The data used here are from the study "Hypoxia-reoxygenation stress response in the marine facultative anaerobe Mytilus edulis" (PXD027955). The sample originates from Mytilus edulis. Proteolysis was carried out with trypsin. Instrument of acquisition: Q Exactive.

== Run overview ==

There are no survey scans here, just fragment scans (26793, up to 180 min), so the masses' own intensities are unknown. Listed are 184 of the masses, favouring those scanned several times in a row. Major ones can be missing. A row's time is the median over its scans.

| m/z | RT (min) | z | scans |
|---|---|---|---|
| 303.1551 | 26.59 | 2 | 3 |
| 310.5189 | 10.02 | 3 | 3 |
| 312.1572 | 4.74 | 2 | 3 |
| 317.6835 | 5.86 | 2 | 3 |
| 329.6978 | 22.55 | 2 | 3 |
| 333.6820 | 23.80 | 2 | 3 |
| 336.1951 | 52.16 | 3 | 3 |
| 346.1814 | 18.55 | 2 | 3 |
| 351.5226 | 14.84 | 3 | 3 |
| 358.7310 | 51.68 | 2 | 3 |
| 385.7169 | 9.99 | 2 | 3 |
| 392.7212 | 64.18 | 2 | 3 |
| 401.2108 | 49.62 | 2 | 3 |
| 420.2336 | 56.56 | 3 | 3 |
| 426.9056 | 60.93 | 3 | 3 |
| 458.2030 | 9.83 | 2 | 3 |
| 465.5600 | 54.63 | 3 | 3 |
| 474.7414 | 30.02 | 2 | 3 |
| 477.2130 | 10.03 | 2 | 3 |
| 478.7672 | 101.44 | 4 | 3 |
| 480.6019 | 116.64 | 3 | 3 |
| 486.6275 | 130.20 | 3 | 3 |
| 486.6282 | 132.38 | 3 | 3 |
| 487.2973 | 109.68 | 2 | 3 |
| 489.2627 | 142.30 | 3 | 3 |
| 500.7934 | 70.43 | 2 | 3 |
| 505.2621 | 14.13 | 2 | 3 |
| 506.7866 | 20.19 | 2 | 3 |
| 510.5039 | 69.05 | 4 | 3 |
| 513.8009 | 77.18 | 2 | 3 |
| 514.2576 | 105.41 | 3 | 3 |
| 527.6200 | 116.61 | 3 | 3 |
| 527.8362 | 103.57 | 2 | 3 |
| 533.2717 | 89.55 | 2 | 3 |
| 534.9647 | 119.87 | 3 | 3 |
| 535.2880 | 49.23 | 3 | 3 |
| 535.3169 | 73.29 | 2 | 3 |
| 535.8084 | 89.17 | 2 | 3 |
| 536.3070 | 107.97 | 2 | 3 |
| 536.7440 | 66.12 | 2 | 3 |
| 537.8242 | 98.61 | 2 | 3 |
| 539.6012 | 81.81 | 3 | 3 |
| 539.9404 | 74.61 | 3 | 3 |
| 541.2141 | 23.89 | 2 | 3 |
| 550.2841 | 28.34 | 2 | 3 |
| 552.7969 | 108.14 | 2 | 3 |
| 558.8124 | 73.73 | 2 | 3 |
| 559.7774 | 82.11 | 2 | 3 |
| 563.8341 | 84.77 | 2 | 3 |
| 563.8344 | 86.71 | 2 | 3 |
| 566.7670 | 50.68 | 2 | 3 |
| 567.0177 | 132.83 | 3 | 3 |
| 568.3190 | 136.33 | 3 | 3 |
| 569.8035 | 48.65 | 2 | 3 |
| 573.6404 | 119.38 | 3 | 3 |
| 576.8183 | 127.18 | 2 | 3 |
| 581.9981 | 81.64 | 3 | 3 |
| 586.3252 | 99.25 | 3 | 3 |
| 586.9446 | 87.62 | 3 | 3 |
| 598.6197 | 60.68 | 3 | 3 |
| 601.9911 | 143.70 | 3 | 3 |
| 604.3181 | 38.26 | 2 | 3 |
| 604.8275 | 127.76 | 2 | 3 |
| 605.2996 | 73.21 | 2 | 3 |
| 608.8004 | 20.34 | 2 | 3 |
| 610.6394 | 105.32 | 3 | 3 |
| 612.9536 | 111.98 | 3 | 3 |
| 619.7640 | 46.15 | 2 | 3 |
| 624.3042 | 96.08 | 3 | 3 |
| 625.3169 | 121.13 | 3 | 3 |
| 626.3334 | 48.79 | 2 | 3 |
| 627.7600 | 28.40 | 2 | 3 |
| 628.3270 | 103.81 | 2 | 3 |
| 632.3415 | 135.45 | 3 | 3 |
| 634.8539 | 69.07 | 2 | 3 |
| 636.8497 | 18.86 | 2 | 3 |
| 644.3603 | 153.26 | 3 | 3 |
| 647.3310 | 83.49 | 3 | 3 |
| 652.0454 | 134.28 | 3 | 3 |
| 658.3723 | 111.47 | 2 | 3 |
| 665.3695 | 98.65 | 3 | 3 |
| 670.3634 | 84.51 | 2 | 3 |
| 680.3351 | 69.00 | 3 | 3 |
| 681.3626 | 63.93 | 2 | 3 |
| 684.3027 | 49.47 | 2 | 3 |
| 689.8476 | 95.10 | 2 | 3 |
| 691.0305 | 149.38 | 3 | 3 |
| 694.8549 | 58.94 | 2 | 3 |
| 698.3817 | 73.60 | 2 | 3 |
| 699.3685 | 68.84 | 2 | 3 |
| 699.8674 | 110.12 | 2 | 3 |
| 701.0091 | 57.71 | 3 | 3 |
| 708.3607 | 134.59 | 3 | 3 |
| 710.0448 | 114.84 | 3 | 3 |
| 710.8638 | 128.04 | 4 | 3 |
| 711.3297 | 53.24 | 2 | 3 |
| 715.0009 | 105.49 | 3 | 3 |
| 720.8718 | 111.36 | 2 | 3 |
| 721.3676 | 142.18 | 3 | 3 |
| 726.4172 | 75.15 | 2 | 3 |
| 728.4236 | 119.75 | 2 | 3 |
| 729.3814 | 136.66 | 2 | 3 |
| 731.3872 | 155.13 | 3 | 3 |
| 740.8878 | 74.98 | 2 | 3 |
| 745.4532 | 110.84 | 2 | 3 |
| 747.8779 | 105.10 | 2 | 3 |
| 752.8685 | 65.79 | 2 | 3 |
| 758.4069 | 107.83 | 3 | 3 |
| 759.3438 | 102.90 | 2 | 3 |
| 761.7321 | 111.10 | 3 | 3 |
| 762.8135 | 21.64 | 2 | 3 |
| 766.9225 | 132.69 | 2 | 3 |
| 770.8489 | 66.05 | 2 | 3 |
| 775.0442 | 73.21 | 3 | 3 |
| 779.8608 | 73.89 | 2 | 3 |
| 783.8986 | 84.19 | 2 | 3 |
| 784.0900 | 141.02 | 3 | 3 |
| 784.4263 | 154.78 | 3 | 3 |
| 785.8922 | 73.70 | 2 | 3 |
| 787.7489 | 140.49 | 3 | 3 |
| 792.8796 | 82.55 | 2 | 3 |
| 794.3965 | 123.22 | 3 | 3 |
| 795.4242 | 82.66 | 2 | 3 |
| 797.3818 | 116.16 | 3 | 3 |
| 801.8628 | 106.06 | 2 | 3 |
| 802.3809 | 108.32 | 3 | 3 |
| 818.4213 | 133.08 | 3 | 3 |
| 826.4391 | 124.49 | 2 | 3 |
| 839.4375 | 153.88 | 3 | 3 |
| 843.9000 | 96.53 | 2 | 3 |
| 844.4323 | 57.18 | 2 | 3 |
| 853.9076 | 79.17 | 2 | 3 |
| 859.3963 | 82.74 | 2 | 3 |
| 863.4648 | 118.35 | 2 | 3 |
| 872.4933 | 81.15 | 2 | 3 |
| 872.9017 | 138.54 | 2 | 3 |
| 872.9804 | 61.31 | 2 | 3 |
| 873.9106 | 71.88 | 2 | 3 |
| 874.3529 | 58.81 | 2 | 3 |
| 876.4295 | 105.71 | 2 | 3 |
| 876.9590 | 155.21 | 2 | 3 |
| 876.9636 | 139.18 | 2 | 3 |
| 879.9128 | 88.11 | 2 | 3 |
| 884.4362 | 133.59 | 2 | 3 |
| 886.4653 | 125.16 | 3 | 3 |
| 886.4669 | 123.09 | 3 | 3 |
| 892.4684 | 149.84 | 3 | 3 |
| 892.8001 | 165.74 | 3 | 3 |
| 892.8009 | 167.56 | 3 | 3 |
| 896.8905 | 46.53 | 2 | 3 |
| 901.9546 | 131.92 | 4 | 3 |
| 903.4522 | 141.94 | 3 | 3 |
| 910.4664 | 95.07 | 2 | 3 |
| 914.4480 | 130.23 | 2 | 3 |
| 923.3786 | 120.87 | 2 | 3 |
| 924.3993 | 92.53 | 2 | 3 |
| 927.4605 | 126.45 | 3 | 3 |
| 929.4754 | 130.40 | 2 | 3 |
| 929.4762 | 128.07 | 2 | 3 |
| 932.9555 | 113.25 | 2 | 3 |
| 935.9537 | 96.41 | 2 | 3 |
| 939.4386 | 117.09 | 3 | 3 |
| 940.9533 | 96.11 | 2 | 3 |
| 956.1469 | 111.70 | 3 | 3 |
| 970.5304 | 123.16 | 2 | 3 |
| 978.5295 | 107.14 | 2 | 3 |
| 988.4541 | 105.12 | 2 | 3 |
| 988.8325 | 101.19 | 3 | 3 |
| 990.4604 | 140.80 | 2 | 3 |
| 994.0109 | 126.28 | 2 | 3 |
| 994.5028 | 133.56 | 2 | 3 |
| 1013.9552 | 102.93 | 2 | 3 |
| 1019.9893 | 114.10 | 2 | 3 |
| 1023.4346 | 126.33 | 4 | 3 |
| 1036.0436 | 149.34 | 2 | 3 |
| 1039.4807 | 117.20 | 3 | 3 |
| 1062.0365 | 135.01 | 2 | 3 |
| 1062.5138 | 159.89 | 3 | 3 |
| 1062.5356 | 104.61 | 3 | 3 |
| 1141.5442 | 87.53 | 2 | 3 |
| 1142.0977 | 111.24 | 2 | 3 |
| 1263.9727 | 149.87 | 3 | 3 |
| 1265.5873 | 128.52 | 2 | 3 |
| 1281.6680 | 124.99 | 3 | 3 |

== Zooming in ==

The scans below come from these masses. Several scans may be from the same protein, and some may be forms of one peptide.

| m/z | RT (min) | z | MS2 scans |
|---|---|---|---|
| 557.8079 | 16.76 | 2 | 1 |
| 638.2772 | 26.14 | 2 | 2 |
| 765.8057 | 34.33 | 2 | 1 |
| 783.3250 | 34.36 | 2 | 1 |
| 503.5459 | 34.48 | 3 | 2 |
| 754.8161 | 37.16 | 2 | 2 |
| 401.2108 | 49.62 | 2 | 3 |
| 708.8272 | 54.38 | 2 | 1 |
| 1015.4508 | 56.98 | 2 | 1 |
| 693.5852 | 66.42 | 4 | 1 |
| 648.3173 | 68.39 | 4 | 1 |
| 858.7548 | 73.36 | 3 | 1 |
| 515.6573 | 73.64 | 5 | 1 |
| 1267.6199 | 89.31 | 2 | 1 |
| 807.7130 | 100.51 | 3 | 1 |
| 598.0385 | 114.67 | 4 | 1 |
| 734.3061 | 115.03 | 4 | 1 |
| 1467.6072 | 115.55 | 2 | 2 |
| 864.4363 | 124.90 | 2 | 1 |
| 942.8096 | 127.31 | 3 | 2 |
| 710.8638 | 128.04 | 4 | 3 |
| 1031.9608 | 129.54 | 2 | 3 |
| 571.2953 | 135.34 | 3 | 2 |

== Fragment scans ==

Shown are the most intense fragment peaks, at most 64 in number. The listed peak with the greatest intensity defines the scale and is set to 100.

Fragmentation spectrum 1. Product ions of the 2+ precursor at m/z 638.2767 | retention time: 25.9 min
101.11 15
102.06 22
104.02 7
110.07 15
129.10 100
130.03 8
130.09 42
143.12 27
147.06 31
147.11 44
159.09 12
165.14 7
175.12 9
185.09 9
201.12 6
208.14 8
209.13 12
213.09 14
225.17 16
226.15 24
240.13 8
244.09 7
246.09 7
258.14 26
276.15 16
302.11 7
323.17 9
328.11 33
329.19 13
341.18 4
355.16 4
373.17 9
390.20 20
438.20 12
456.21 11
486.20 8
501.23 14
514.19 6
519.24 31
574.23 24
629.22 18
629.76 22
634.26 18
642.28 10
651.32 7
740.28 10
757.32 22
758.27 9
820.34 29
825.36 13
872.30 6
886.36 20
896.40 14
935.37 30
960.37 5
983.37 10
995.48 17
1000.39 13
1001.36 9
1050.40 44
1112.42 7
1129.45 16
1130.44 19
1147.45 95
Fragment ions: 101.11 -> a1 | 102.06 -> immonium E | 129.10 -> y1-H2O | 130.09 -> y1-NH3 | 147.11 -> y1 | 159.09 -> immonium W | 185.09 -> internal PD-CO | 208.14 -> b2-H2O | 209.13 -> b2-NH3 | 213.09 -> internal PD | 226.15 -> b2 | 244.09 -> internal EN | 258.14 -> y2-H2O | 276.15 -> y2 | 302.11 -> internal DW | 323.17 -> b3-H2O | 328.11 -> internal PDD | 341.18 -> b3 | 373.17 -> y3-NH3 | 390.20 -> y3 | 456.21 -> b4 | 501.23 -> y4-H2O | 514.19 -> internal PDDW | 519.24 -> y4 | 574.23 -> y9^2 | 629.22 -> internal PDDWD | 629.76 -> precursor-NH3^2 | 634.26 -> y5 | 642.28 -> b5 | 740.28 -> b6-NH3 | 757.32 -> b6 | 820.34 -> y6 | 886.36 -> b7 | 935.37 -> y7 | 983.37 -> b8-NH3 | 1000.39 -> b8 | 1050.40 -> y8 | 1112.42 -> b9-NH3 | 1129.45 -> b9 | 1130.44 -> y9-NH3 | 1147.45 -> y9
Assignment: KPDDWDENEK
Conf.: firm

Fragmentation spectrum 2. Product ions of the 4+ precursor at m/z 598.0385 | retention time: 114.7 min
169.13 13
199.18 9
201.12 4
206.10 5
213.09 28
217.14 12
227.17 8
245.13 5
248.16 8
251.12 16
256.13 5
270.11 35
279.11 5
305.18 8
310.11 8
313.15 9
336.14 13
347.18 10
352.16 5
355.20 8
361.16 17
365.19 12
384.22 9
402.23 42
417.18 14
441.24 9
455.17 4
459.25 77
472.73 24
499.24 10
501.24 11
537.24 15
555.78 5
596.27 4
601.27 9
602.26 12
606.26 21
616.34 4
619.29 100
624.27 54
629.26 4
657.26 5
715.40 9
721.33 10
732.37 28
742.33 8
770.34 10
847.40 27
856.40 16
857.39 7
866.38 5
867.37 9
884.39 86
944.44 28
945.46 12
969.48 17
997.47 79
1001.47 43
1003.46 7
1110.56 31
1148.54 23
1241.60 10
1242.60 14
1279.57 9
Fragment ions: 199.18 -> internal LI-CO | 213.09 -> internal PD | 217.14 -> internal IM-CO | 227.17 -> internal LI | 245.13 -> internal IM | 248.16 -> y2 | 251.12 -> internal MF-CO | 256.13 -> internal PGT | 270.11 -> internal GPD | 279.11 -> internal MF | 305.18 -> y3 | 310.11 -> internal HGD | 313.15 -> internal GPGT | 336.14 -> internal MFG | 347.18 -> b3-H2O | 352.16 -> b7-H2O^2 | 361.16 -> b7^2 | 365.19 -> b3 | 384.22 -> y4-H2O | 402.23 -> y4 | 417.18 -> internal FGPD | 441.24 -> y5-H2O | 459.25 -> y5 | 472.73 -> y9^2 | 499.24 -> b9^2 | 501.24 -> y10^2 | 537.24 -> b5 | 555.78 -> b10^2 | 596.27 -> a6 | 601.27 -> y6-H2O | 602.26 -> y6-NH3 | 606.26 -> b6-H2O | 619.29 -> y6 | 624.27 -> b6 | 721.33 -> b7 | 732.37 -> y7 | 847.40 -> y8 | 856.40 -> a8 | 866.38 -> b8-H2O | 867.37 -> b8-NH3 | 884.39 -> b8 | 944.44 -> y9 | 969.48 -> a9 | 997.47 -> b9 | 1001.47 -> y10 | 1110.56 -> b10 | 1148.54 -> y11 | 1241.60 -> b11 | 1242.60 -> b11 iso1 | 1279.57 -> y12
Assignment: NLHGDSPYLIMFGPDIC(+57.02)GPGTK
Conf.: firm

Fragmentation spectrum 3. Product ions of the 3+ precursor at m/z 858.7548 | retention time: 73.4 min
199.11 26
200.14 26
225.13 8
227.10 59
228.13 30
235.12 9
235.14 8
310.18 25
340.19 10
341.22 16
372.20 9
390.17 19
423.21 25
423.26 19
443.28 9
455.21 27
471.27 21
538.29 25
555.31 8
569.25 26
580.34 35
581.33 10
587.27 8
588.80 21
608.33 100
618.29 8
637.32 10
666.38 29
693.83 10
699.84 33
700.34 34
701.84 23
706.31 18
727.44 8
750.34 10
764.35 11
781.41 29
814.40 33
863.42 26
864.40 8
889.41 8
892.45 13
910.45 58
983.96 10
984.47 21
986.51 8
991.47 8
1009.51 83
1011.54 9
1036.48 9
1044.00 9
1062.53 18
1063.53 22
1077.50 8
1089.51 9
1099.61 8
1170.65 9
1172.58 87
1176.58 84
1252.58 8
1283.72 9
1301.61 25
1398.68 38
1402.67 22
Fragment ions: 199.11 -> internal PE-CO | 227.10 -> internal PE | 235.12 -> internal HP | 310.18 -> y2 | 340.19 -> internal PEI | 372.20 -> b3 | 390.17 -> internal PEY | 423.21 -> internal WVH | 423.26 -> y3 | 443.28 -> a4 | 455.21 -> internal PEID | 471.27 -> b4 | 538.29 -> y4 | 569.25 -> internal PEIDN | 588.80 -> b10^2 | 608.33 -> b5 | 637.32 -> b11^2 | 666.38 -> y5 | 699.84 -> y11^2 | 700.34 -> y11^2 iso1 | 701.84 -> b12^2 | 781.41 -> y6 | 892.45 -> y7-H2O | 910.45 -> y7 | 983.96 -> y16^2 | 984.47 -> y16^2 iso1 | 1009.51 -> y8 | 1044.00 -> y17-NH3^2 | 1062.53 -> b9 | 1063.53 -> b9 iso1 | 1172.58 -> y9 | 1176.58 -> b10 | 1301.61 -> y10 | 1398.68 -> y11 | 1402.67 -> b12
Assignment: GKWVHPEIDNPEYVEDKDLYK
Conf.: firm

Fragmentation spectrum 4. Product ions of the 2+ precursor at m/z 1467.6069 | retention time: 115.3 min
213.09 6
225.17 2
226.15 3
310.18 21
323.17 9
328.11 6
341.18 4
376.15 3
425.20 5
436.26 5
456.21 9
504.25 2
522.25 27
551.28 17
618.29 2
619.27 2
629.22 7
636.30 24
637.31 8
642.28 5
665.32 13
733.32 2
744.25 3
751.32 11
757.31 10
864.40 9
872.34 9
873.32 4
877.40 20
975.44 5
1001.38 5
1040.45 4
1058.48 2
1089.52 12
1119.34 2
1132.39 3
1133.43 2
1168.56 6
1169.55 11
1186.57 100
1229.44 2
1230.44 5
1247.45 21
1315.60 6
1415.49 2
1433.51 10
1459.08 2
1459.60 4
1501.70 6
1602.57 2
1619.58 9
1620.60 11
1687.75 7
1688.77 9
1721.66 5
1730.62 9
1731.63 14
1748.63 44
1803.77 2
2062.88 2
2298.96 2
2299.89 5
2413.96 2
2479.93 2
Fragment ions: 213.09 -> internal PD | 226.15 -> b2 | 310.18 -> y2 | 323.17 -> b3-H2O | 328.11 -> internal PDD | 341.18 -> b3 | 376.15 -> internal PDY | 425.20 -> y3 | 436.26 -> internal PPQI | 456.21 -> b4 | 504.25 -> y4-H2O | 522.25 -> y4 | 551.28 -> internal PPQID | 618.29 -> y5-H2O | 619.27 -> y5-NH3 | 629.22 -> internal PDDWD | 636.30 -> y5 | 642.28 -> b5 | 665.32 -> internal PPQIDN | 733.32 -> y6-H2O | 744.25 -> internal PDDWDD | 751.32 -> y6 | 757.31 -> b6 | 864.40 -> y7 | 872.34 -> b7 | 975.44 -> y8-NH3 | 1001.38 -> b8 | 1089.52 -> y9 | 1168.56 -> y10-H2O | 1169.55 -> y10-NH3 | 1186.57 -> y10 | 1229.44 -> b10-H2O | 1247.45 -> b10 | 1315.60 -> y11 | 1415.49 -> b12-H2O | 1433.51 -> b12 | 1459.08 -> precursor-NH3^2 | 1501.70 -> y12 | 1602.57 -> b13-NH3 | 1619.58 -> b13 | 1620.60 -> b13 iso1 | 1687.75 -> y14 | 1730.62 -> b14-H2O | 1731.63 -> b14-H2O iso1 | 1748.63 -> b14 | 2062.88 -> y17
Assignment: KPDDWDDEMDGEWEPPQIDNPDYK
Conf.: firm

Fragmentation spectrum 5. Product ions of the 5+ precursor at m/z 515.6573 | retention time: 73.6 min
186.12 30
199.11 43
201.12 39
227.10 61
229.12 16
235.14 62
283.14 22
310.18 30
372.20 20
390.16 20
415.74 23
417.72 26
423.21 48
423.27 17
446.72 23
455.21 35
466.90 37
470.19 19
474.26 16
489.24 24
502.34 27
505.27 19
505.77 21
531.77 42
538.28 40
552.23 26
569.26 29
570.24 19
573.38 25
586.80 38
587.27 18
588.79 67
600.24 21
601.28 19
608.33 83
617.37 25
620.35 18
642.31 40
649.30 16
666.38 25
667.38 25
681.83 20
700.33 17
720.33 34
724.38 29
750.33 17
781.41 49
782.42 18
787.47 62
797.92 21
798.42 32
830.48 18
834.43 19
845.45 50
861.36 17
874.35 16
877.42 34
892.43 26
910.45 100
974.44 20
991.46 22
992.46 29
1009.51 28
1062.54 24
The same neutral mass as scan 3, in a different charge state and at about the same time. Recurring here: scan 3's b9, b10^2, y2, y4, y5, y6, y7 and y8.
Fragment ions: 186.12 -> b2 | 310.18 -> y2 | 372.20 -> b3 | 390.16 -> internal PEY | 417.72 -> b7^2 | 423.21 -> internal WVH | 446.72 -> y7-H2O^2 | 455.21 -> internal PEID | 466.90 -> y11^3 | 474.26 -> b8^2 | 505.27 -> y8^2 | 505.77 -> y8^2 iso1 | 531.77 -> b9^2 | 538.28 -> y4 | 569.26 -> internal PEIDN | 586.80 -> y9^2 | 588.79 -> b10^2 | 608.33 -> b5 | 642.31 -> y10-H2O^2 | 666.38 -> y5 | 781.41 -> y6 | 834.43 -> b7 | 892.43 -> y7-H2O | 910.45 -> y7 | 1009.51 -> y8 | 1062.54 -> b9
Assignment: GKWVHPEIDNPEYVEDKDLYK
Conf.: firm

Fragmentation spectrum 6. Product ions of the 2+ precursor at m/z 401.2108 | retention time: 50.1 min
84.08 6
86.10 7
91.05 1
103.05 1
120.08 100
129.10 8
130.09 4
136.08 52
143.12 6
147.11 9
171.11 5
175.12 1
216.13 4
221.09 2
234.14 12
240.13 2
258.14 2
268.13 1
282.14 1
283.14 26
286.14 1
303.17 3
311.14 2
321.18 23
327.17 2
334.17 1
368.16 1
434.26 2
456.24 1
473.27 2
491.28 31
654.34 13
Fragment ions: 84.08 -> immonium K-NH3 | 86.10 -> immonium L/I | 120.08 -> immonium F | 129.10 -> y1-H2O | 130.09 -> y1-NH3 | 136.08 -> immonium Y | 143.12 -> internal GI-CO | 147.11 -> y1 | 171.11 -> internal GI | 216.13 -> y2-H2O | 221.09 -> internal YG | 234.14 -> y2 | 240.13 -> internal GIS-H2O | 258.14 -> internal GIS | 283.14 -> a2 | 303.17 -> y3-H2O | 311.14 -> b2 | 321.18 -> y3 | 334.17 -> internal YGI | 368.16 -> b3 | 434.26 -> y4 | 473.27 -> y5-H2O | 491.28 -> y5 | 654.34 -> y6
Assignment: FYGISSK
Conf.: firm

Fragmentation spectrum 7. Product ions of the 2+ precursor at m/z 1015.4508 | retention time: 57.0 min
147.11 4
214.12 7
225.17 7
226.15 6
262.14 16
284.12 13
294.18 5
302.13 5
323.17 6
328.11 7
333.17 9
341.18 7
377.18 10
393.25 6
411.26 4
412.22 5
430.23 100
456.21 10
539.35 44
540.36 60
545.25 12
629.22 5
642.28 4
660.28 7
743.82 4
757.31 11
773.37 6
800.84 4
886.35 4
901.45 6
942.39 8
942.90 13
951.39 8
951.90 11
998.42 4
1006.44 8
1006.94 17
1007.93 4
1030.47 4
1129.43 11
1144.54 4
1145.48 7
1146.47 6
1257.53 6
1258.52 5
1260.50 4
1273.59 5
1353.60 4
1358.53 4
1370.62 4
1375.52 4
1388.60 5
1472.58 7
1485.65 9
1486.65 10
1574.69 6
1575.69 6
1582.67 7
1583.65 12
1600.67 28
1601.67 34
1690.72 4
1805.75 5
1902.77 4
Against scan 1, the neutral mass is about 754.35 Da heavier. The peaks in common include that scan's b2, b3, b4, b5, b6, b7, b9 and y1. Shifted by that mass, divided by the ion's charge: that scan's y3 to 1144.54 (y10 here), y4 to 1273.59 (y11 here), y5 to 1388.60 (y12 here), y6 to 1574.69 (y13 here), y9^2 to 951.39 (y16^2 here).
Fragment ions: 147.11 -> y1 | 226.15 -> b2 | 262.14 -> y2 | 284.12 -> internal DPA | 323.17 -> b3-H2O | 328.11 -> internal PDD | 333.17 -> y3 | 341.18 -> b3 | 412.22 -> y4-H2O | 430.23 -> y4 | 456.21 -> b4 | 545.25 -> y5 | 629.22 -> internal PDDWD | 642.28 -> b5 | 660.28 -> y6 | 757.31 -> b6 | 773.37 -> y7 | 800.84 -> b13^2 | 886.35 -> b7 | 901.45 -> y8 | 942.39 -> b16^2 | 942.90 -> y16-NH3^2 | 951.39 -> y16^2 | 951.90 -> y16^2 iso1 | 1006.44 -> precursor-H2O^2 | 1006.94 -> precursor-NH3^2 | 1129.43 -> b9 | 1144.54 -> y10 | 1257.53 -> b10 | 1273.59 -> y11 | 1353.60 -> b11-NH3 | 1370.62 -> b11 | 1388.60 -> y12 | 1485.65 -> b12 | 1486.65 -> b12 iso1 | 1574.69 -> y13 | 1575.69 -> y13 iso1 | 1582.67 -> b13-H2O | 1583.65 -> b13-NH3 | 1600.67 -> b13 | 1601.67 -> b13 iso1
Assignment: KPDDWDENEKIDDPADK
Conf.: firm

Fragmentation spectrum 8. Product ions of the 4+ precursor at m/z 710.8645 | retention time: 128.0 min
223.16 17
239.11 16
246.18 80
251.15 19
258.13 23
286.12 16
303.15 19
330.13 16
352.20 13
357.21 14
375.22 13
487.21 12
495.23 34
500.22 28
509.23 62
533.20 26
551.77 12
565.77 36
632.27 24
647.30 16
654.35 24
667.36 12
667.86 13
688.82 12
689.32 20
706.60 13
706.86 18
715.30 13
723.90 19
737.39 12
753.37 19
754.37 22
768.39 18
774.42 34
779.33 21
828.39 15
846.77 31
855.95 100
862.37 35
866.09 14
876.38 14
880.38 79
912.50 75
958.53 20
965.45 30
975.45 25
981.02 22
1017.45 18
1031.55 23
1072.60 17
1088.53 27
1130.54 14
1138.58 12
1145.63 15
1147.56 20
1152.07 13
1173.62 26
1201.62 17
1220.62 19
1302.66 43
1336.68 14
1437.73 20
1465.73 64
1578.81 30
Fragment ions: 223.16 -> internal HL-CO | 239.11 -> internal TH | 246.18 -> y2 | 251.15 -> internal HL | 286.12 -> b2-NH3 | 303.15 -> b2 | 330.13 -> internal DDV | 352.20 -> internal THL | 357.21 -> y3-H2O | 375.22 -> y3 | 500.22 -> b8-H2O^2 | 509.23 -> b8^2 | 533.20 -> b4 | 565.77 -> b9^2 | 632.27 -> b5 | 647.30 -> b10^2 | 654.35 -> y16^3 | 667.36 -> y11^2 | 667.86 -> y11^2 iso1 | 688.82 -> b11-H2O^2 | 689.32 -> b11-NH3^2 | 706.60 -> precursor-NH3^4 | 706.86 -> precursor-NH3^4 iso1 | 723.90 -> y12^2 | 753.37 -> y6 | 754.37 -> b12^2 | 768.39 -> b19^3 | 774.42 -> y13^2 | 779.33 -> b6 | 846.77 -> y21^3 | 855.95 -> y14^2 | 862.37 -> b7-H2O | 880.38 -> b7 | 912.50 -> y15^2 | 965.45 -> y8 | 981.02 -> y16^2 | 1017.45 -> b8 | 1031.55 -> y17^2 | 1130.54 -> b9 | 1152.07 -> b19^2 | 1220.62 -> y10
Assignment: C(+71.04)KDDVFTHLYTLIVRPDNTYEVK
Conf.: fair

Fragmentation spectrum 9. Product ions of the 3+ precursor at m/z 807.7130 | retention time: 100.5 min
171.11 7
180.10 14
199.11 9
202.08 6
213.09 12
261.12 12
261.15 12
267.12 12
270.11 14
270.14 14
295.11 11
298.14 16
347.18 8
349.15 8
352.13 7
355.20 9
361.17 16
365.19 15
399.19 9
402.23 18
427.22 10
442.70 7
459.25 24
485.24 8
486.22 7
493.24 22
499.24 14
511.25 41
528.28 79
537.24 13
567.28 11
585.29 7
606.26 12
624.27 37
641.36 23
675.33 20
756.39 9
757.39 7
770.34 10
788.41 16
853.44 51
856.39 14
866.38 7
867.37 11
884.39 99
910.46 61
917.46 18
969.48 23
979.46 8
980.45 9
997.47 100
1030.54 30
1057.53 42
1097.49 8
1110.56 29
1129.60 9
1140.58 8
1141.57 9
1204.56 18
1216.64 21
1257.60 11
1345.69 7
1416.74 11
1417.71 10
Against scan 2, the neutral mass is about 31.99 Da heavier. Recurring here: that scan's b6, b7^2, b8, b9, b9^2, b10, y4 and y5.
Fragment ions: 347.18 -> b3-H2O | 352.13 -> internal M(+15.99)FG | 361.17 -> b7^2 | 365.19 -> b3 | 399.19 -> internal GP(+15.99)DI | 402.23 -> y4 | 442.70 -> b8^2 | 459.25 -> y5 | 499.24 -> b9^2 | 537.24 -> b5 | 606.26 -> b6-H2O | 624.27 -> b6 | 856.39 -> a8 | 866.38 -> b8-H2O | 867.37 -> b8-NH3 | 884.39 -> b8 | 969.48 -> a9 | 979.46 -> b9-H2O | 980.45 -> b9-NH3 | 997.47 -> b9 | 1097.49 -> y20^2 | 1110.56 -> b10 | 1257.60 -> b11
Assignment: NLHGDSPYLIM(+15.99)FGP(+15.99)DIC(+57.02)GPGTK
Conf.: fair

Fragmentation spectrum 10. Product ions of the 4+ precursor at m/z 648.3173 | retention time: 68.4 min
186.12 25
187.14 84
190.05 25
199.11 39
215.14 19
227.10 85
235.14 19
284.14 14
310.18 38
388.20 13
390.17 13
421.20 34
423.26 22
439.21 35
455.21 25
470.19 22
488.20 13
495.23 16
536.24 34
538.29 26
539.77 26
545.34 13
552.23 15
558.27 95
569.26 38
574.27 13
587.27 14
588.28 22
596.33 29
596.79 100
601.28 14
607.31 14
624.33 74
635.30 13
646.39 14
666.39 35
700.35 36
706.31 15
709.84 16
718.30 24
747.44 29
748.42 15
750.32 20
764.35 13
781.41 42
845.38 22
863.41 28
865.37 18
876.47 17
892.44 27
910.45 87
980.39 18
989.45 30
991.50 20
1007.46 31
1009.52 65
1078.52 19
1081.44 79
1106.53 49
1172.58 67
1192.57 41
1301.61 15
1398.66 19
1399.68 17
Against scan 5, the neutral mass is about 15.99 Da heavier. Shared peaks include scan 5's b2, y2, y4, y5, y6, y7 and y8. Moved by the same mass, divided by the ion's charge: scan 5's b3 to 388.20, b5 to 624.33, b9 to 1078.52, b9^2 to 539.77, b10^2 to 596.79.
Fragment ions: 186.12 -> b2 | 199.11 -> internal PE-CO | 227.10 -> internal PE | 310.18 -> y2 | 388.20 -> b3 | 390.17 -> internal PEY | 423.26 -> y3 | 439.21 -> internal W(+15.99)VH | 455.21 -> internal PEID | 488.20 -> internal EDKD | 538.29 -> y4 | 539.77 -> b9^2 | 569.26 -> internal PEIDN | 588.28 -> b10-NH3^2 | 596.33 -> a5 | 596.79 -> b10^2 | 624.33 -> b5 | 666.39 -> y5 | 709.84 -> b12^2 | 781.41 -> y6 | 892.44 -> y7-H2O | 910.45 -> y7 | 991.50 -> y8-H2O | 1009.52 -> y8 | 1078.52 -> b9 | 1172.58 -> y9 | 1192.57 -> b10 | 1301.61 -> y10 | 1398.66 -> y11
Assignment: GKW(+15.99)VHPEIDNPEYVEDKDLYK
Conf.: good

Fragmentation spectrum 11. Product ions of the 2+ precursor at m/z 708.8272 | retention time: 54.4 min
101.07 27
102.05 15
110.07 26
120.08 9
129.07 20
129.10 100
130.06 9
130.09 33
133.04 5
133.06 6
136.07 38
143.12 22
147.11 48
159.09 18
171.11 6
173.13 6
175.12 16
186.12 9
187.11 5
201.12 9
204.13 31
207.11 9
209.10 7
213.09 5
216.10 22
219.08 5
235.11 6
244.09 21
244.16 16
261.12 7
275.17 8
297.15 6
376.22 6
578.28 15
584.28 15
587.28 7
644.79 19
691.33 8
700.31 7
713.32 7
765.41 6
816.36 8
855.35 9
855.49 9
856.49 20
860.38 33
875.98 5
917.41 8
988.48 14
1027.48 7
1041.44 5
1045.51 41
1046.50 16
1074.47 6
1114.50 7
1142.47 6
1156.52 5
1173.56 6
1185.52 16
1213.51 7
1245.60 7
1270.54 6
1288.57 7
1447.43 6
Fragment ions: 101.07 -> a2 | 120.08 -> immonium F | 129.07 -> b2 | 129.10 -> y1-H2O | 130.09 -> y1-NH3 | 147.11 -> y1 | 159.09 -> immonium W | 186.12 -> y2-H2O | 187.11 -> y2-NH3 | 204.13 -> y2 | 216.10 -> a3 | 244.09 -> b3 | 275.17 -> y3 | 376.22 -> y4 | 578.28 -> y10-H2O^2 | 587.28 -> y10^2 | 644.79 -> y11^2 | 700.31 -> precursor-NH3^2 | 713.32 -> y6 | 855.35 -> b8 | 860.38 -> y7 | 988.48 -> y8 | 1027.48 -> y9-H2O | 1041.44 -> b9 | 1045.51 -> y9 | 1142.47 -> b10 | 1156.52 -> y10-NH3 | 1173.56 -> y10 | 1185.52 -> a11 | 1213.51 -> b11 | 1270.54 -> b12 | 1288.57 -> y11
Assignment: GADQGKFEWTAGK and a sodium ion in place of a proton (+21.982 Da), position not fixed by the fragments
Conf.: good

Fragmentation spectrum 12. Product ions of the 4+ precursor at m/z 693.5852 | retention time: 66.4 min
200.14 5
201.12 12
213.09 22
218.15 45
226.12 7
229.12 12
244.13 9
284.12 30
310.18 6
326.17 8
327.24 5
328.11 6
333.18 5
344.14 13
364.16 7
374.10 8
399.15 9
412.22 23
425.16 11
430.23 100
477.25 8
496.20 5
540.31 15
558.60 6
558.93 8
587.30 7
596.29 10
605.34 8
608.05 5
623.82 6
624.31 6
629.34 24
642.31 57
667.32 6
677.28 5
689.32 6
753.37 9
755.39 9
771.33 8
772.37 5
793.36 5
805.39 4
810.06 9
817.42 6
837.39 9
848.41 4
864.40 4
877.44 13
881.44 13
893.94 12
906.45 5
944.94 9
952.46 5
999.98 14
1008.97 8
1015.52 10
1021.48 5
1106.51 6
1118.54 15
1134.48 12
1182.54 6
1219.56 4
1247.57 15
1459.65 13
Fragment ions: 200.14 -> y2-H2O | 201.12 -> a2 | 213.09 -> internal DP | 218.15 -> y2 | 229.12 -> b2 | 244.13 -> internal DK | 284.12 -> internal DPA | 326.17 -> internal IPD | 328.11 -> internal DDP | 333.18 -> y3 | 344.14 -> b3 | 364.16 -> internal PEH | 399.15 -> internal DDPA | 412.22 -> y4-H2O | 425.16 -> internal PDPD | 430.23 -> y4 | 477.25 -> internal PEHI | 496.20 -> internal PDPDA | 540.31 -> internal PADKK | 623.82 -> y11^2 | 642.31 -> y6 | 689.32 -> precursor-NH3^4 | 755.39 -> y7 | 771.33 -> internal PEDWDK | 810.06 -> y21^3 | 848.41 -> y22^3 | 944.94 -> y16^2 | 1008.97 -> b17^2 | 1021.48 -> y9 | 1118.54 -> y10
Assignment: IDDPADKKPEDWDKPEHIPDPDAK
Conf.: good

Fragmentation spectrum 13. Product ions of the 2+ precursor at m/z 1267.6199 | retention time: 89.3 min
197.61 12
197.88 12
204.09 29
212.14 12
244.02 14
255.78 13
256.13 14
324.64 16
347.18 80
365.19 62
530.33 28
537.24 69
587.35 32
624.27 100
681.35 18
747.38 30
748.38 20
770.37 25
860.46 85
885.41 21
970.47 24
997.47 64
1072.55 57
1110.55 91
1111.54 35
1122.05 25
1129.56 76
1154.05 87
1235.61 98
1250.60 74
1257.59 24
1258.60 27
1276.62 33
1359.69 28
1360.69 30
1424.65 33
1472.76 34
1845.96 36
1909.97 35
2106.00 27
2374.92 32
Fragment ions: 256.13 -> internal PGT | 347.18 -> b3-H2O | 365.19 -> b3 | 530.33 -> y5 | 537.24 -> b5 | 587.35 -> y6 | 624.27 -> b6 | 747.38 -> y7 | 860.46 -> y8 | 885.41 -> b16-NH3^2 | 997.47 -> b9 | 1072.55 -> y10 | 1110.55 -> b10 | 1111.54 -> y11-H2O | 1129.56 -> y11 | 1257.59 -> b11 | 1258.60 -> precursor-NH3^2 | 1276.62 -> y12 | 1472.76 -> y14-CH4SO | 1845.96 -> y17-CH4SO | 1909.97 -> y17
Assignment: NLHGDSPYLIM(+15.99)FGPDIC(+57.02)GPGTKK at M+1
Conf.: firm

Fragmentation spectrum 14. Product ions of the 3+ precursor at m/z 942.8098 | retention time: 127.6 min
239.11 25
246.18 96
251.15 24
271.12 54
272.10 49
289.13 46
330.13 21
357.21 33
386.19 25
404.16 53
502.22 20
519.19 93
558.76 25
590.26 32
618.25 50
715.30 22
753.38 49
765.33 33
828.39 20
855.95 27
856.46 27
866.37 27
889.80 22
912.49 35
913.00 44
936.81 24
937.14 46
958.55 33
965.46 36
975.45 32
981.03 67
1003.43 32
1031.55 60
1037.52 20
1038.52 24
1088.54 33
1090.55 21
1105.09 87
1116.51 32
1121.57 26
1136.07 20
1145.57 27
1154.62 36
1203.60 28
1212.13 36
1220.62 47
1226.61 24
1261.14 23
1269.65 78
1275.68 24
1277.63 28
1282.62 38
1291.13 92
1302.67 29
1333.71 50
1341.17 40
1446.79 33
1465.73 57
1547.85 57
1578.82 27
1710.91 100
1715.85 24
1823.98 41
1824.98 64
Fragment ions: 239.11 -> internal TH | 246.18 -> y2 | 251.15 -> internal HL | 271.12 -> b2-H2O | 272.10 -> b2-NH3 | 289.13 -> b2 | 330.13 -> internal DDV | 357.21 -> y3-H2O | 404.16 -> b3 | 502.22 -> b8^2 | 519.19 -> b4 | 558.76 -> b9^2 | 590.26 -> a5 | 618.25 -> b5 | 753.38 -> y6 | 765.33 -> b6 | 855.95 -> y14^2 | 866.37 -> b7 | 912.49 -> y15^2 | 913.00 -> y15^2 iso1 | 936.81 -> precursor-H2O^3 | 937.14 -> precursor-NH3^3 | 965.46 -> y8 | 981.03 -> y16^2 | 1003.43 -> b8 | 1031.55 -> y17^2 | 1037.52 -> b17^2 | 1105.09 -> y18^2 | 1116.51 -> b9 | 1121.57 -> y9 | 1136.07 -> b19-H2O^2 | 1154.62 -> y19^2 | 1203.60 -> y10-NH3 | 1212.13 -> y20^2 | 1220.62 -> y10 | 1226.61 -> b20^2 | 1261.14 -> y21-NH3^2 | 1269.65 -> y21^2 | 1282.62 -> b21-NH3^2 | 1291.13 -> b21^2 | 1333.71 -> y11 | 1446.79 -> y12 | 1547.85 -> y13 | 1710.91 -> y14 | 1823.98 -> y15 | 1824.98 -> y15 iso1
Assignment: C(+57.02)KDDVFTHLYTLIVRPDNTYEVK
Conf.: firm

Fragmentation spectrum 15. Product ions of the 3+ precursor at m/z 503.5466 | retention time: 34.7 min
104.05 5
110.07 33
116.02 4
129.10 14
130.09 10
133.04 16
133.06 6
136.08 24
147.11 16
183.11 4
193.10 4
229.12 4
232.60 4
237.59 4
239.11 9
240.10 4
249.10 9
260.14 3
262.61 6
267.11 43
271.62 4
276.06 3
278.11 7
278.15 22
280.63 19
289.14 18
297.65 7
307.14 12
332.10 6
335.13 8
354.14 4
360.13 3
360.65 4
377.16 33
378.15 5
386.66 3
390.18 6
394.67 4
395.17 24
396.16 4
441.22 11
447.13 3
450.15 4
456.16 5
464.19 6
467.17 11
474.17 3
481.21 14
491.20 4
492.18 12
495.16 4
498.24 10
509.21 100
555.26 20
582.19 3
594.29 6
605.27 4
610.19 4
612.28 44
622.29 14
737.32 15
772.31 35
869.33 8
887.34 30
Fragment ions: 104.05 -> immonium M | 110.07 -> immonium H | 129.10 -> y1-H2O | 130.09 -> y1-NH3 | 133.04 -> immonium C(cam) | 136.08 -> immonium Y | 147.11 -> y1 | 229.12 -> internal ID | 239.11 -> a2 | 249.10 -> b2-H2O | 260.14 -> y2-H2O | 267.11 -> b2 | 276.06 -> internal DC(+57.02) | 278.11 -> internal GGY | 278.15 -> y2 | 332.10 -> internal C(+57.02)GGG | 335.13 -> internal GGGY | 360.65 -> b6-NH3^2 | 377.16 -> b3-H2O | 386.66 -> y7^2 | 395.17 -> b3 | 441.22 -> y3 | 481.21 -> y4-NH3 | 491.20 -> b4-H2O | 492.18 -> b4-NH3 | 498.24 -> y4 | 509.21 -> b4 | 555.26 -> y5 | 594.29 -> a5 | 605.27 -> b5-NH3 | 612.28 -> y6 | 622.29 -> b5 | 737.32 -> b6 | 772.31 -> y7 | 869.33 -> y8-H2O | 887.34 -> y8
Assignment: HEQNIDC(+57.02)GGGYMK
Conf.: firm

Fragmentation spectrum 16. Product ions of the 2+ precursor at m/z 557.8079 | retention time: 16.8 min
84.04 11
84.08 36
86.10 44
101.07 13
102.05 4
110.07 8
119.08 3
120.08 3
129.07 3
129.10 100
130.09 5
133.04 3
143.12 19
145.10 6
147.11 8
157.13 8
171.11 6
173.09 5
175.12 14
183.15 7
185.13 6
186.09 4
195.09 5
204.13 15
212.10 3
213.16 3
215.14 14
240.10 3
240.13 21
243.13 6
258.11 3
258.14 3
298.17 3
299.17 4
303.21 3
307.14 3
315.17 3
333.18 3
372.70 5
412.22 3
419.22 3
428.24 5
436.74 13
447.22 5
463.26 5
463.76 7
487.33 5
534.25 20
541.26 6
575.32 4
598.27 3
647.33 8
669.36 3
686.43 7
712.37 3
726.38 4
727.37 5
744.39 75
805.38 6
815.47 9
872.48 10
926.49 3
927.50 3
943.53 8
Fragment ions: 84.04 -> immonium E-H2O | 84.08 -> immonium K-NH3 | 86.10 -> immonium L/I | 102.05 -> immonium E | 129.10 -> y1-H2O | 130.09 -> y1-NH3 | 147.11 -> y1 | 204.13 -> y2 | 215.14 -> a2 | 243.13 -> b2 | 298.17 -> internal PIS | 315.17 -> y3-H2O | 333.18 -> y3 | 372.70 -> y7^2 | 412.22 -> internal PISN | 436.74 -> y8^2 | 447.22 -> y4 | 534.25 -> y5 | 541.26 -> internal PISNE | 647.33 -> y6 | 726.38 -> y7-H2O | 727.37 -> y7-NH3 | 744.39 -> y7 | 872.48 -> y8
Assignment: LEKPISNEGK
Conf.: firm

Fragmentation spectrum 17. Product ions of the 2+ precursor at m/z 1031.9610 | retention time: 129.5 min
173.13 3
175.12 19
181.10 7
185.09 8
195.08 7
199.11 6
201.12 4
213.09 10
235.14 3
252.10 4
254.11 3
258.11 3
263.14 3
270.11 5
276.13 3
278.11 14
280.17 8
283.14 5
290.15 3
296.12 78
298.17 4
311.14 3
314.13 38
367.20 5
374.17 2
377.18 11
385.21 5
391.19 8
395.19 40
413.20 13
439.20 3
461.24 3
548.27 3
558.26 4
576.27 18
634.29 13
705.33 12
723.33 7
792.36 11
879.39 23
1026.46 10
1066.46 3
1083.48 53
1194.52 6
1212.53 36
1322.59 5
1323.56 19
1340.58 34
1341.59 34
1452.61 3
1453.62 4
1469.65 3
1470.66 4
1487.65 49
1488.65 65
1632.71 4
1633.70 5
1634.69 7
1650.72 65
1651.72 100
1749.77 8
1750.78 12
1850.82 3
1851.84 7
Fragment ions: 173.13 -> internal TV-CO | 175.12 -> y1 | 181.10 -> internal PT-H2O | 185.09 -> a2 | 195.08 -> b2-H2O | 199.11 -> internal PT | 201.12 -> internal TV | 213.09 -> b2 | 235.14 -> internal VY-CO | 258.11 -> internal QE | 263.14 -> internal VY | 276.13 -> internal FQ | 280.17 -> internal PTV-H2O | 283.14 -> internal YF-CO | 290.15 -> y2 | 296.12 -> b3-H2O | 298.17 -> internal PTV | 311.14 -> internal YF | 314.13 -> b3 | 374.17 -> y3-NH3 | 385.21 -> a4 | 391.19 -> y3 | 395.19 -> b4-H2O | 413.20 -> b4 | 439.20 -> internal YFQ | 461.24 -> internal PTVY | 548.27 -> a5 | 558.26 -> b5-H2O | 576.27 -> b5 | 634.29 -> y5 | 705.33 -> y6 | 723.33 -> b6 | 792.36 -> y7 | 879.39 -> y8 | 1026.46 -> y9 | 1066.46 -> y10-NH3 | 1083.48 -> y10 | 1194.52 -> y11-H2O | 1212.53 -> y11 | 1323.56 -> y12-NH3 | 1340.58 -> y12 | 1341.59 -> y12 iso1 | 1487.65 -> y13 | 1488.65 -> y13 iso1 | 1632.71 -> y14-H2O | 1633.70 -> y14-NH3 | 1634.69 -> y14-NH3 iso1 | 1650.72 -> y14 | 1651.72 -> y14 iso1 | 1749.77 -> y15 | 1750.78 -> y15 iso1 | 1850.82 -> y16
Assignment: DPTVYFQEGFSSAGWTDR
Conf.: firm

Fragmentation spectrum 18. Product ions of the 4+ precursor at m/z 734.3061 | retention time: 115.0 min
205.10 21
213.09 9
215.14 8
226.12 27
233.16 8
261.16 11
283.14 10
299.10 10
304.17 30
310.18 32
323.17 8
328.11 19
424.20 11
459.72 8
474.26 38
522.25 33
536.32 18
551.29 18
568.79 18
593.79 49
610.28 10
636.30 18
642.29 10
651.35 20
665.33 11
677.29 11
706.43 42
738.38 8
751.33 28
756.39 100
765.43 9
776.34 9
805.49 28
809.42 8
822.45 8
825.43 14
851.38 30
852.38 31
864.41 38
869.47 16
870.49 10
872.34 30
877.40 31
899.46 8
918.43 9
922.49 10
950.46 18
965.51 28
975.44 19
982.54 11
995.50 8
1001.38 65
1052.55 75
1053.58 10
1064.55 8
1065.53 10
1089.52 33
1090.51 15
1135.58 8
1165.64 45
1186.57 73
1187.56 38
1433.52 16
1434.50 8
The same neutral mass as scan 4, at another charge and at about the same time. The peaks in common include scan 4's b12, y2, y4, y5, y6, y7, y9 and y10.
Fragment ions: 310.18 -> y2 | 323.17 -> b3-H2O | 328.11 -> internal PDD | 424.20 -> y7-NH3^2 | 522.25 -> y4 | 593.79 -> y10^2 | 636.30 -> y5 | 642.29 -> b5 | 665.33 -> internal PPQIDN | 751.33 -> y6 | 864.41 -> y7 | 872.34 -> b7 | 975.44 -> y8-NH3 | 1001.38 -> b8 | 1089.52 -> y9 | 1186.57 -> y10 | 1433.52 -> b12
Assignment: KPDDWDDEMDGEWEPPQIDNPDYK
Conf.: good
Another precursor seems to contribute: HATIIDIGENAIVPDDFTEK/3 at m/z 733.37, with 536.32 -> b5 | 651.35 -> b6 | 851.38 -> y7 | 1135.58 -> b11

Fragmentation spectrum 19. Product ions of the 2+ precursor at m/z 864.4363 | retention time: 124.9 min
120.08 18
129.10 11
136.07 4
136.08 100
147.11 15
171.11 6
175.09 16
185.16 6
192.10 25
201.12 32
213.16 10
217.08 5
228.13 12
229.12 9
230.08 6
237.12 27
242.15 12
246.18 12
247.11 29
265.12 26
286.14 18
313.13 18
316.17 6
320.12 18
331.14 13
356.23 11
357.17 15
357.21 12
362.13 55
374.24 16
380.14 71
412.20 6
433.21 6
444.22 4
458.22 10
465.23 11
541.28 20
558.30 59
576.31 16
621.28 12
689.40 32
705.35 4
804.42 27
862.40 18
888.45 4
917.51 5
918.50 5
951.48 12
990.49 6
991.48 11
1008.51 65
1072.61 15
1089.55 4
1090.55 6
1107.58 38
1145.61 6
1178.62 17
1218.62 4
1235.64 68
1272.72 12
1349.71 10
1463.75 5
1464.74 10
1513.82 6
Fragment ions: 120.08 -> immonium F | 129.10 -> y1-H2O | 136.08 -> immonium Y | 147.11 -> y1 | 171.11 -> internal IG | 201.12 -> internal DI-CO | 217.08 -> internal TD | 228.13 -> internal QV | 229.12 -> internal DI | 237.12 -> a2 | 242.15 -> internal IGA | 246.18 -> y2 | 247.11 -> b2-H2O | 265.12 -> b2 | 286.14 -> internal DIG | 316.17 -> internal LW(+15.99) | 320.12 -> internal GFD | 331.14 -> internal W(+15.99)Q | 356.23 -> y3-H2O | 357.17 -> internal DIGA | 357.21 -> y3-NH3 | 362.13 -> b3-H2O | 374.24 -> y3 | 380.14 -> b3 | 433.21 -> internal GFDL | 444.22 -> internal LW(+15.99)Q | 558.30 -> y4-H2O | 576.31 -> y4 | 621.28 -> b6 | 689.40 -> y5 | 804.42 -> y6 | 951.48 -> y7 | 990.49 -> y8-H2O | 991.48 -> y8-NH3 | 1008.51 -> y8 | 1089.55 -> y9-H2O | 1090.55 -> y9-NH3 | 1107.58 -> y9 | 1178.62 -> y10 | 1218.62 -> y11-NH3 | 1235.64 -> y11 | 1463.75 -> y13
Assignment: YTDIGAVGFDLW(+15.99)QVK
Conf.: good

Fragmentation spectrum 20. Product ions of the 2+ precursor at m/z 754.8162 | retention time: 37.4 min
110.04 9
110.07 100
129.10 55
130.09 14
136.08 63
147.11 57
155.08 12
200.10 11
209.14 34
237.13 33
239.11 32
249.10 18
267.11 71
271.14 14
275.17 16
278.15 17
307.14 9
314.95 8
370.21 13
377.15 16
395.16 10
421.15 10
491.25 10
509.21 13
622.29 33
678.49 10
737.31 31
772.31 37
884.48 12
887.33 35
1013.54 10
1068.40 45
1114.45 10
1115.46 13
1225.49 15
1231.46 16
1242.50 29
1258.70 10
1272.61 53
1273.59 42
Same neutral mass as scan 15, in a different charge state, but 3 min later. Recurring here: that scan's b3, b4, b5, b6, y1, y2, y7 and y8.
Fragment ions: 110.07 -> immonium H | 129.10 -> y1-H2O | 130.09 -> y1-NH3 | 136.08 -> immonium Y | 147.11 -> y1 | 239.11 -> a2 | 249.10 -> b2-H2O | 267.11 -> b2 | 278.15 -> y2 | 377.15 -> b3-H2O | 395.16 -> b3 | 509.21 -> b4 | 622.29 -> b5 | 737.31 -> b6 | 772.31 -> y7 | 887.33 -> y8 | 1068.40 -> b10 | 1114.45 -> y10 | 1115.46 -> y10 iso1 | 1225.49 -> y11-NH3 | 1231.46 -> b11 | 1242.50 -> y11
Assignment: HEQNIDC(+57.02)GGGYMK
Conf.: firm

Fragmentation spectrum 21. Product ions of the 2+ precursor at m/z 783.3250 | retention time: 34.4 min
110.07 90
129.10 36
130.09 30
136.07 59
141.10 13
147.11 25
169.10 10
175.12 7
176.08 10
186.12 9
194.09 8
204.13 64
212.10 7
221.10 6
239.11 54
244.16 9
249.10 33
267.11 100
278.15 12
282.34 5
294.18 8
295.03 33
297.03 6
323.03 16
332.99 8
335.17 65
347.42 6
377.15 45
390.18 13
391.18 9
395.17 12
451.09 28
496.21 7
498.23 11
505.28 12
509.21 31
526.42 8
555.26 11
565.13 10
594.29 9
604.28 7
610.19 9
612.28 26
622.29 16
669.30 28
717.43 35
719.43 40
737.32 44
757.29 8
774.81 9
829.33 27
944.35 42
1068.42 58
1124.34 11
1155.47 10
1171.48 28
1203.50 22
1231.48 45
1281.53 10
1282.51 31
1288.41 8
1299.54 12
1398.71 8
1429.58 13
Relative to scan 15, this peptide measures about 57.02 Da heavier. Shared peaks include scan 15's b2, b3, b4, b5, b6 and y1. Moved by the same mass: that scan's y2 to 335.17, y3 to 498.23, y4 to 555.26, y5 to 612.28, y6 to 669.30.
Fragment ions: 110.07 -> immonium H | 129.10 -> y1-H2O | 130.09 -> y1-NH3 | 136.07 -> immonium Y | 147.11 -> y1 | 239.11 -> a2 | 249.10 -> b2-H2O | 267.11 -> b2 | 335.17 -> y2 | 377.15 -> b3-H2O | 395.17 -> b3 | 498.23 -> y3 | 509.21 -> b4 | 555.26 -> y4 | 604.28 -> b5-H2O | 612.28 -> y5 | 622.29 -> b5 | 669.30 -> y6 | 737.32 -> b6 | 774.81 -> precursor-NH3^2 | 829.33 -> y7 | 944.35 -> y8 | 1068.42 -> b10 | 1171.48 -> y10 | 1231.48 -> b11 | 1281.53 -> y11-H2O | 1282.51 -> y11-NH3 | 1299.54 -> y11
Assignment: HEQNIDC(+57.02)GGGYM(+57.02)K
Conf.: fair
Other contenders: HEQNIDC(+57.02)GGGYMK(+57.02) (speculative)
The doubt is over which residue is modified.

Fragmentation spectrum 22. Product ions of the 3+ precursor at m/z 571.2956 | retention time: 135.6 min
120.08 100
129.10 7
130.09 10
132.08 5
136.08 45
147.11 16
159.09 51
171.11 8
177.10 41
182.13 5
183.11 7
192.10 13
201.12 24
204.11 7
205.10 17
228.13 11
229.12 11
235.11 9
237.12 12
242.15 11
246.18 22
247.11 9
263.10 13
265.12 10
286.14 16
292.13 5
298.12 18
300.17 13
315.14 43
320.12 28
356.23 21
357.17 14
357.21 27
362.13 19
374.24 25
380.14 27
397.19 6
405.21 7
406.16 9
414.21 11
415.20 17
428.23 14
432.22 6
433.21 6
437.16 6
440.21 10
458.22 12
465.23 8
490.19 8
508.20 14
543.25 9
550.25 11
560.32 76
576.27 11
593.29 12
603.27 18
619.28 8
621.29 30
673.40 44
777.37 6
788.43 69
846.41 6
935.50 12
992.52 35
Compared with scan 19, this peptide measures about 15.99 Da lighter. Recurring here: that scan's b2, b3, b6, y1, y2 and y3. Shifted by that mass: scan 19's y4 to 560.32, y5 to 673.40, y6 to 788.43, y7 to 935.50, y8 to 992.52.
Fragment ions: 120.08 -> immonium F | 129.10 -> y1-H2O | 130.09 -> y1-NH3 | 136.08 -> immonium Y | 147.11 -> y1 | 159.09 -> immonium W | 171.11 -> internal IG | 177.10 -> internal GF-CO | 201.12 -> internal DI-CO | 205.10 -> internal GF | 228.13 -> internal QV | 229.12 -> internal DI | 235.11 -> internal FD-CO | 237.12 -> a2 | 242.15 -> internal IGA | 246.18 -> y2 | 247.11 -> b2-H2O | 263.10 -> internal FD | 265.12 -> b2 | 286.14 -> internal DIG | 300.17 -> internal LW | 315.14 -> internal WQ | 320.12 -> internal GFD | 356.23 -> y3-H2O | 357.17 -> internal DIGA | 357.21 -> y3-NH3 | 362.13 -> b3-H2O | 374.24 -> y3 | 380.14 -> b3 | 414.21 -> internal WQV | 415.20 -> internal DLW | 428.23 -> internal LWQ | 433.21 -> internal GFDL | 550.25 -> b5 | 560.32 -> y4 | 593.29 -> a6 | 603.27 -> b6-H2O | 621.29 -> b6 | 673.40 -> y5 | 777.37 -> b8 | 788.43 -> y6 | 935.50 -> y7 | 992.52 -> y8
Assignment: YTDIGAVGFDLWQVK
Conf.: firm

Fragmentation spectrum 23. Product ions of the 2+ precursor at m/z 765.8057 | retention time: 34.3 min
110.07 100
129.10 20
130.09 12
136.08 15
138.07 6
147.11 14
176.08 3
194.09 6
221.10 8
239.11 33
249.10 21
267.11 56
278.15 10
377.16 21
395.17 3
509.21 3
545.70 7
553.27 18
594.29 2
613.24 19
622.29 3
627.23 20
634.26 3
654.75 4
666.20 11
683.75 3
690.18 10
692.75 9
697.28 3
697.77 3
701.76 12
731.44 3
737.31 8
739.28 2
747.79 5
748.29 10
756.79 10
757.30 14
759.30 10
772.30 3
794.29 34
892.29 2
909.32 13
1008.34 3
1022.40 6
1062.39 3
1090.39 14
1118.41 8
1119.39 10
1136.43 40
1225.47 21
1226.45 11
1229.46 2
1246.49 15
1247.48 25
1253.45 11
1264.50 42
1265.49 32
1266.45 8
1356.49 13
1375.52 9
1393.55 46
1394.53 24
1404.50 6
Against scan 15, the neutral mass is about 21.98 Da heavier. Recurring here: scan 15's b2, b3, b4, b5, y1, y2 and y7. Moved by the same mass: that scan's b6 to 759.30, y8 to 909.32.
Fragment ions: 110.07 -> immonium H | 129.10 -> y1-H2O | 130.09 -> y1-NH3 | 136.08 -> immonium Y | 147.11 -> y1 | 239.11 -> a2 | 249.10 -> b2-H2O | 267.11 -> b2 | 278.15 -> y2 | 377.16 -> b3-H2O | 395.17 -> b3 | 509.21 -> b4 | 545.70 -> b10^2 | 594.29 -> a5 | 622.29 -> b5 | 627.23 -> b11^2 | 683.75 -> b12-H2O^2 | 692.75 -> b12^2 | 697.28 -> y12^2 | 697.77 -> y12^2 iso1 | 756.79 -> precursor-H2O^2 | 757.30 -> precursor-H2O^2 iso1 | 759.30 -> b6 | 772.30 -> y7 | 892.29 -> y8-NH3 | 909.32 -> y8 | 1022.40 -> y9 | 1090.39 -> b10 | 1136.43 -> y10 | 1225.47 -> a11 | 1246.49 -> y11-H2O | 1247.48 -> y11-NH3 | 1253.45 -> b11 | 1264.50 -> y11 | 1375.52 -> y12-H2O | 1393.55 -> y12
Assignment: HEQNIDC(+57.02)GGGYMK with a sodium ion in place of a proton (+21.982 Da) (unlocalised)
Conf.: good

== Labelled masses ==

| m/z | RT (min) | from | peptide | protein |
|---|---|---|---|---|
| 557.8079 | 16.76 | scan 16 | LEKPISNEGK | Calreticulin (A0A8S3R7D4) |
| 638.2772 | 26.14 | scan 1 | KPDDWDENEK | Calreticulin (A0A8S3R7D4) |
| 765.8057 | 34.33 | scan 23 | HEQNIDC(+57.02)GGGYMK + a sodium ion in place of a proton (+21.982 Da) (site open) | Calreticulin (A0A8S3R7D4) |
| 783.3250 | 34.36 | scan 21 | HEQNIDC(+57.02)GGGYM(+57.02)K (uncertain) | Calreticulin (A0A8S3R7D4), if the peptide is right |
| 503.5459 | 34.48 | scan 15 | HEQNIDC(+57.02)GGGYMK | Calreticulin (A0A8S3R7D4) |
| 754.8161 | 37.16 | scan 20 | HEQNIDC(+57.02)GGGYMK | Calreticulin (A0A8S3R7D4) |
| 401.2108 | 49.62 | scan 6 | FYGISSK | Calreticulin (A0A8S3R7D4) |
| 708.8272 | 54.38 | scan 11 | GADQGKFEWTAGK plus a sodium ion in place of a proton (+21.982 Da), site not determined | Calreticulin (A0A8S3R7D4) |
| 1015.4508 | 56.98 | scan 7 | KPDDWDENEKIDDPADK | Calreticulin (A0A8S3R7D4) |
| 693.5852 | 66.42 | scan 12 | IDDPADKKPEDWDKPEHIPDPDAK | Calreticulin (A0A8S3R7D4) |
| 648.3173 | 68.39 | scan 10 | GKW(+15.99)VHPEIDNPEYVEDKDLYK | Calreticulin (A0A8S3R7D4) |
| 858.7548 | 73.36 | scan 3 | GKWVHPEIDNPEYVEDKDLYK | Calreticulin (A0A8S3R7D4) |
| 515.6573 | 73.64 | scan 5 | GKWVHPEIDNPEYVEDKDLYK | Calreticulin (A0A8S3R7D4) |
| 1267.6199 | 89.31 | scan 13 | NLHGDSPYLIM(+15.99)FGPDIC(+57.02)GPGTKK at M+1 | Calreticulin (A0A8S3R7D4) |
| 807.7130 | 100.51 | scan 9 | NLHGDSPYLIM(+15.99)FGP(+15.99)DIC(+57.02)GPGTK (uncertain) | Calreticulin (A0A8S3R7D4), if the peptide is right |
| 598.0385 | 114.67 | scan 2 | NLHGDSPYLIMFGPDIC(+57.02)GPGTK | Calreticulin (A0A8S3R7D4) |
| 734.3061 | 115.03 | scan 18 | KPDDWDDEMDGEWEPPQIDNPDYK | Calreticulin (A0A8S3R7D4) |
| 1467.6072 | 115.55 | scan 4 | KPDDWDDEMDGEWEPPQIDNPDYK | Calreticulin (A0A8S3R7D4) |
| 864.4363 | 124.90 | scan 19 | YTDIGAVGFDLW(+15.99)QVK | Calreticulin (A0A8S3R7D4) |
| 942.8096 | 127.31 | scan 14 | C(+57.02)KDDVFTHLYTLIVRPDNTYEVK | Calreticulin (A0A8S3R7D4) |
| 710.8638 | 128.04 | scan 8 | C(+71.04)KDDVFTHLYTLIVRPDNTYEVK (uncertain) | Calreticulin (A0A8S3R7D4), if the peptide is right |
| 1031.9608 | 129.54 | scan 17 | DPTVYFQEGFSSAGWTDR | Calreticulin (A0A8S3R7D4) |
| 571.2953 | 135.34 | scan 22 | YTDIGAVGFDLWQVK | Calreticulin (A0A8S3R7D4) |

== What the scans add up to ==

- Scans 1, 2, 3, 4, 5, 6, 7, 10, 11, 12, 13, 14, 15, 16, 17, 18, 19, 20, 22 and 23: 14 peptides of Calreticulin (MEDL_18512, A0A8S3R7D4). These scans cover residues 17-34, 42-54, 73-89, 99-111, 121-143, 163-185, 215-272 and 287-322 of its 412 residues. Scans 8, 9 and 21 may belong here too.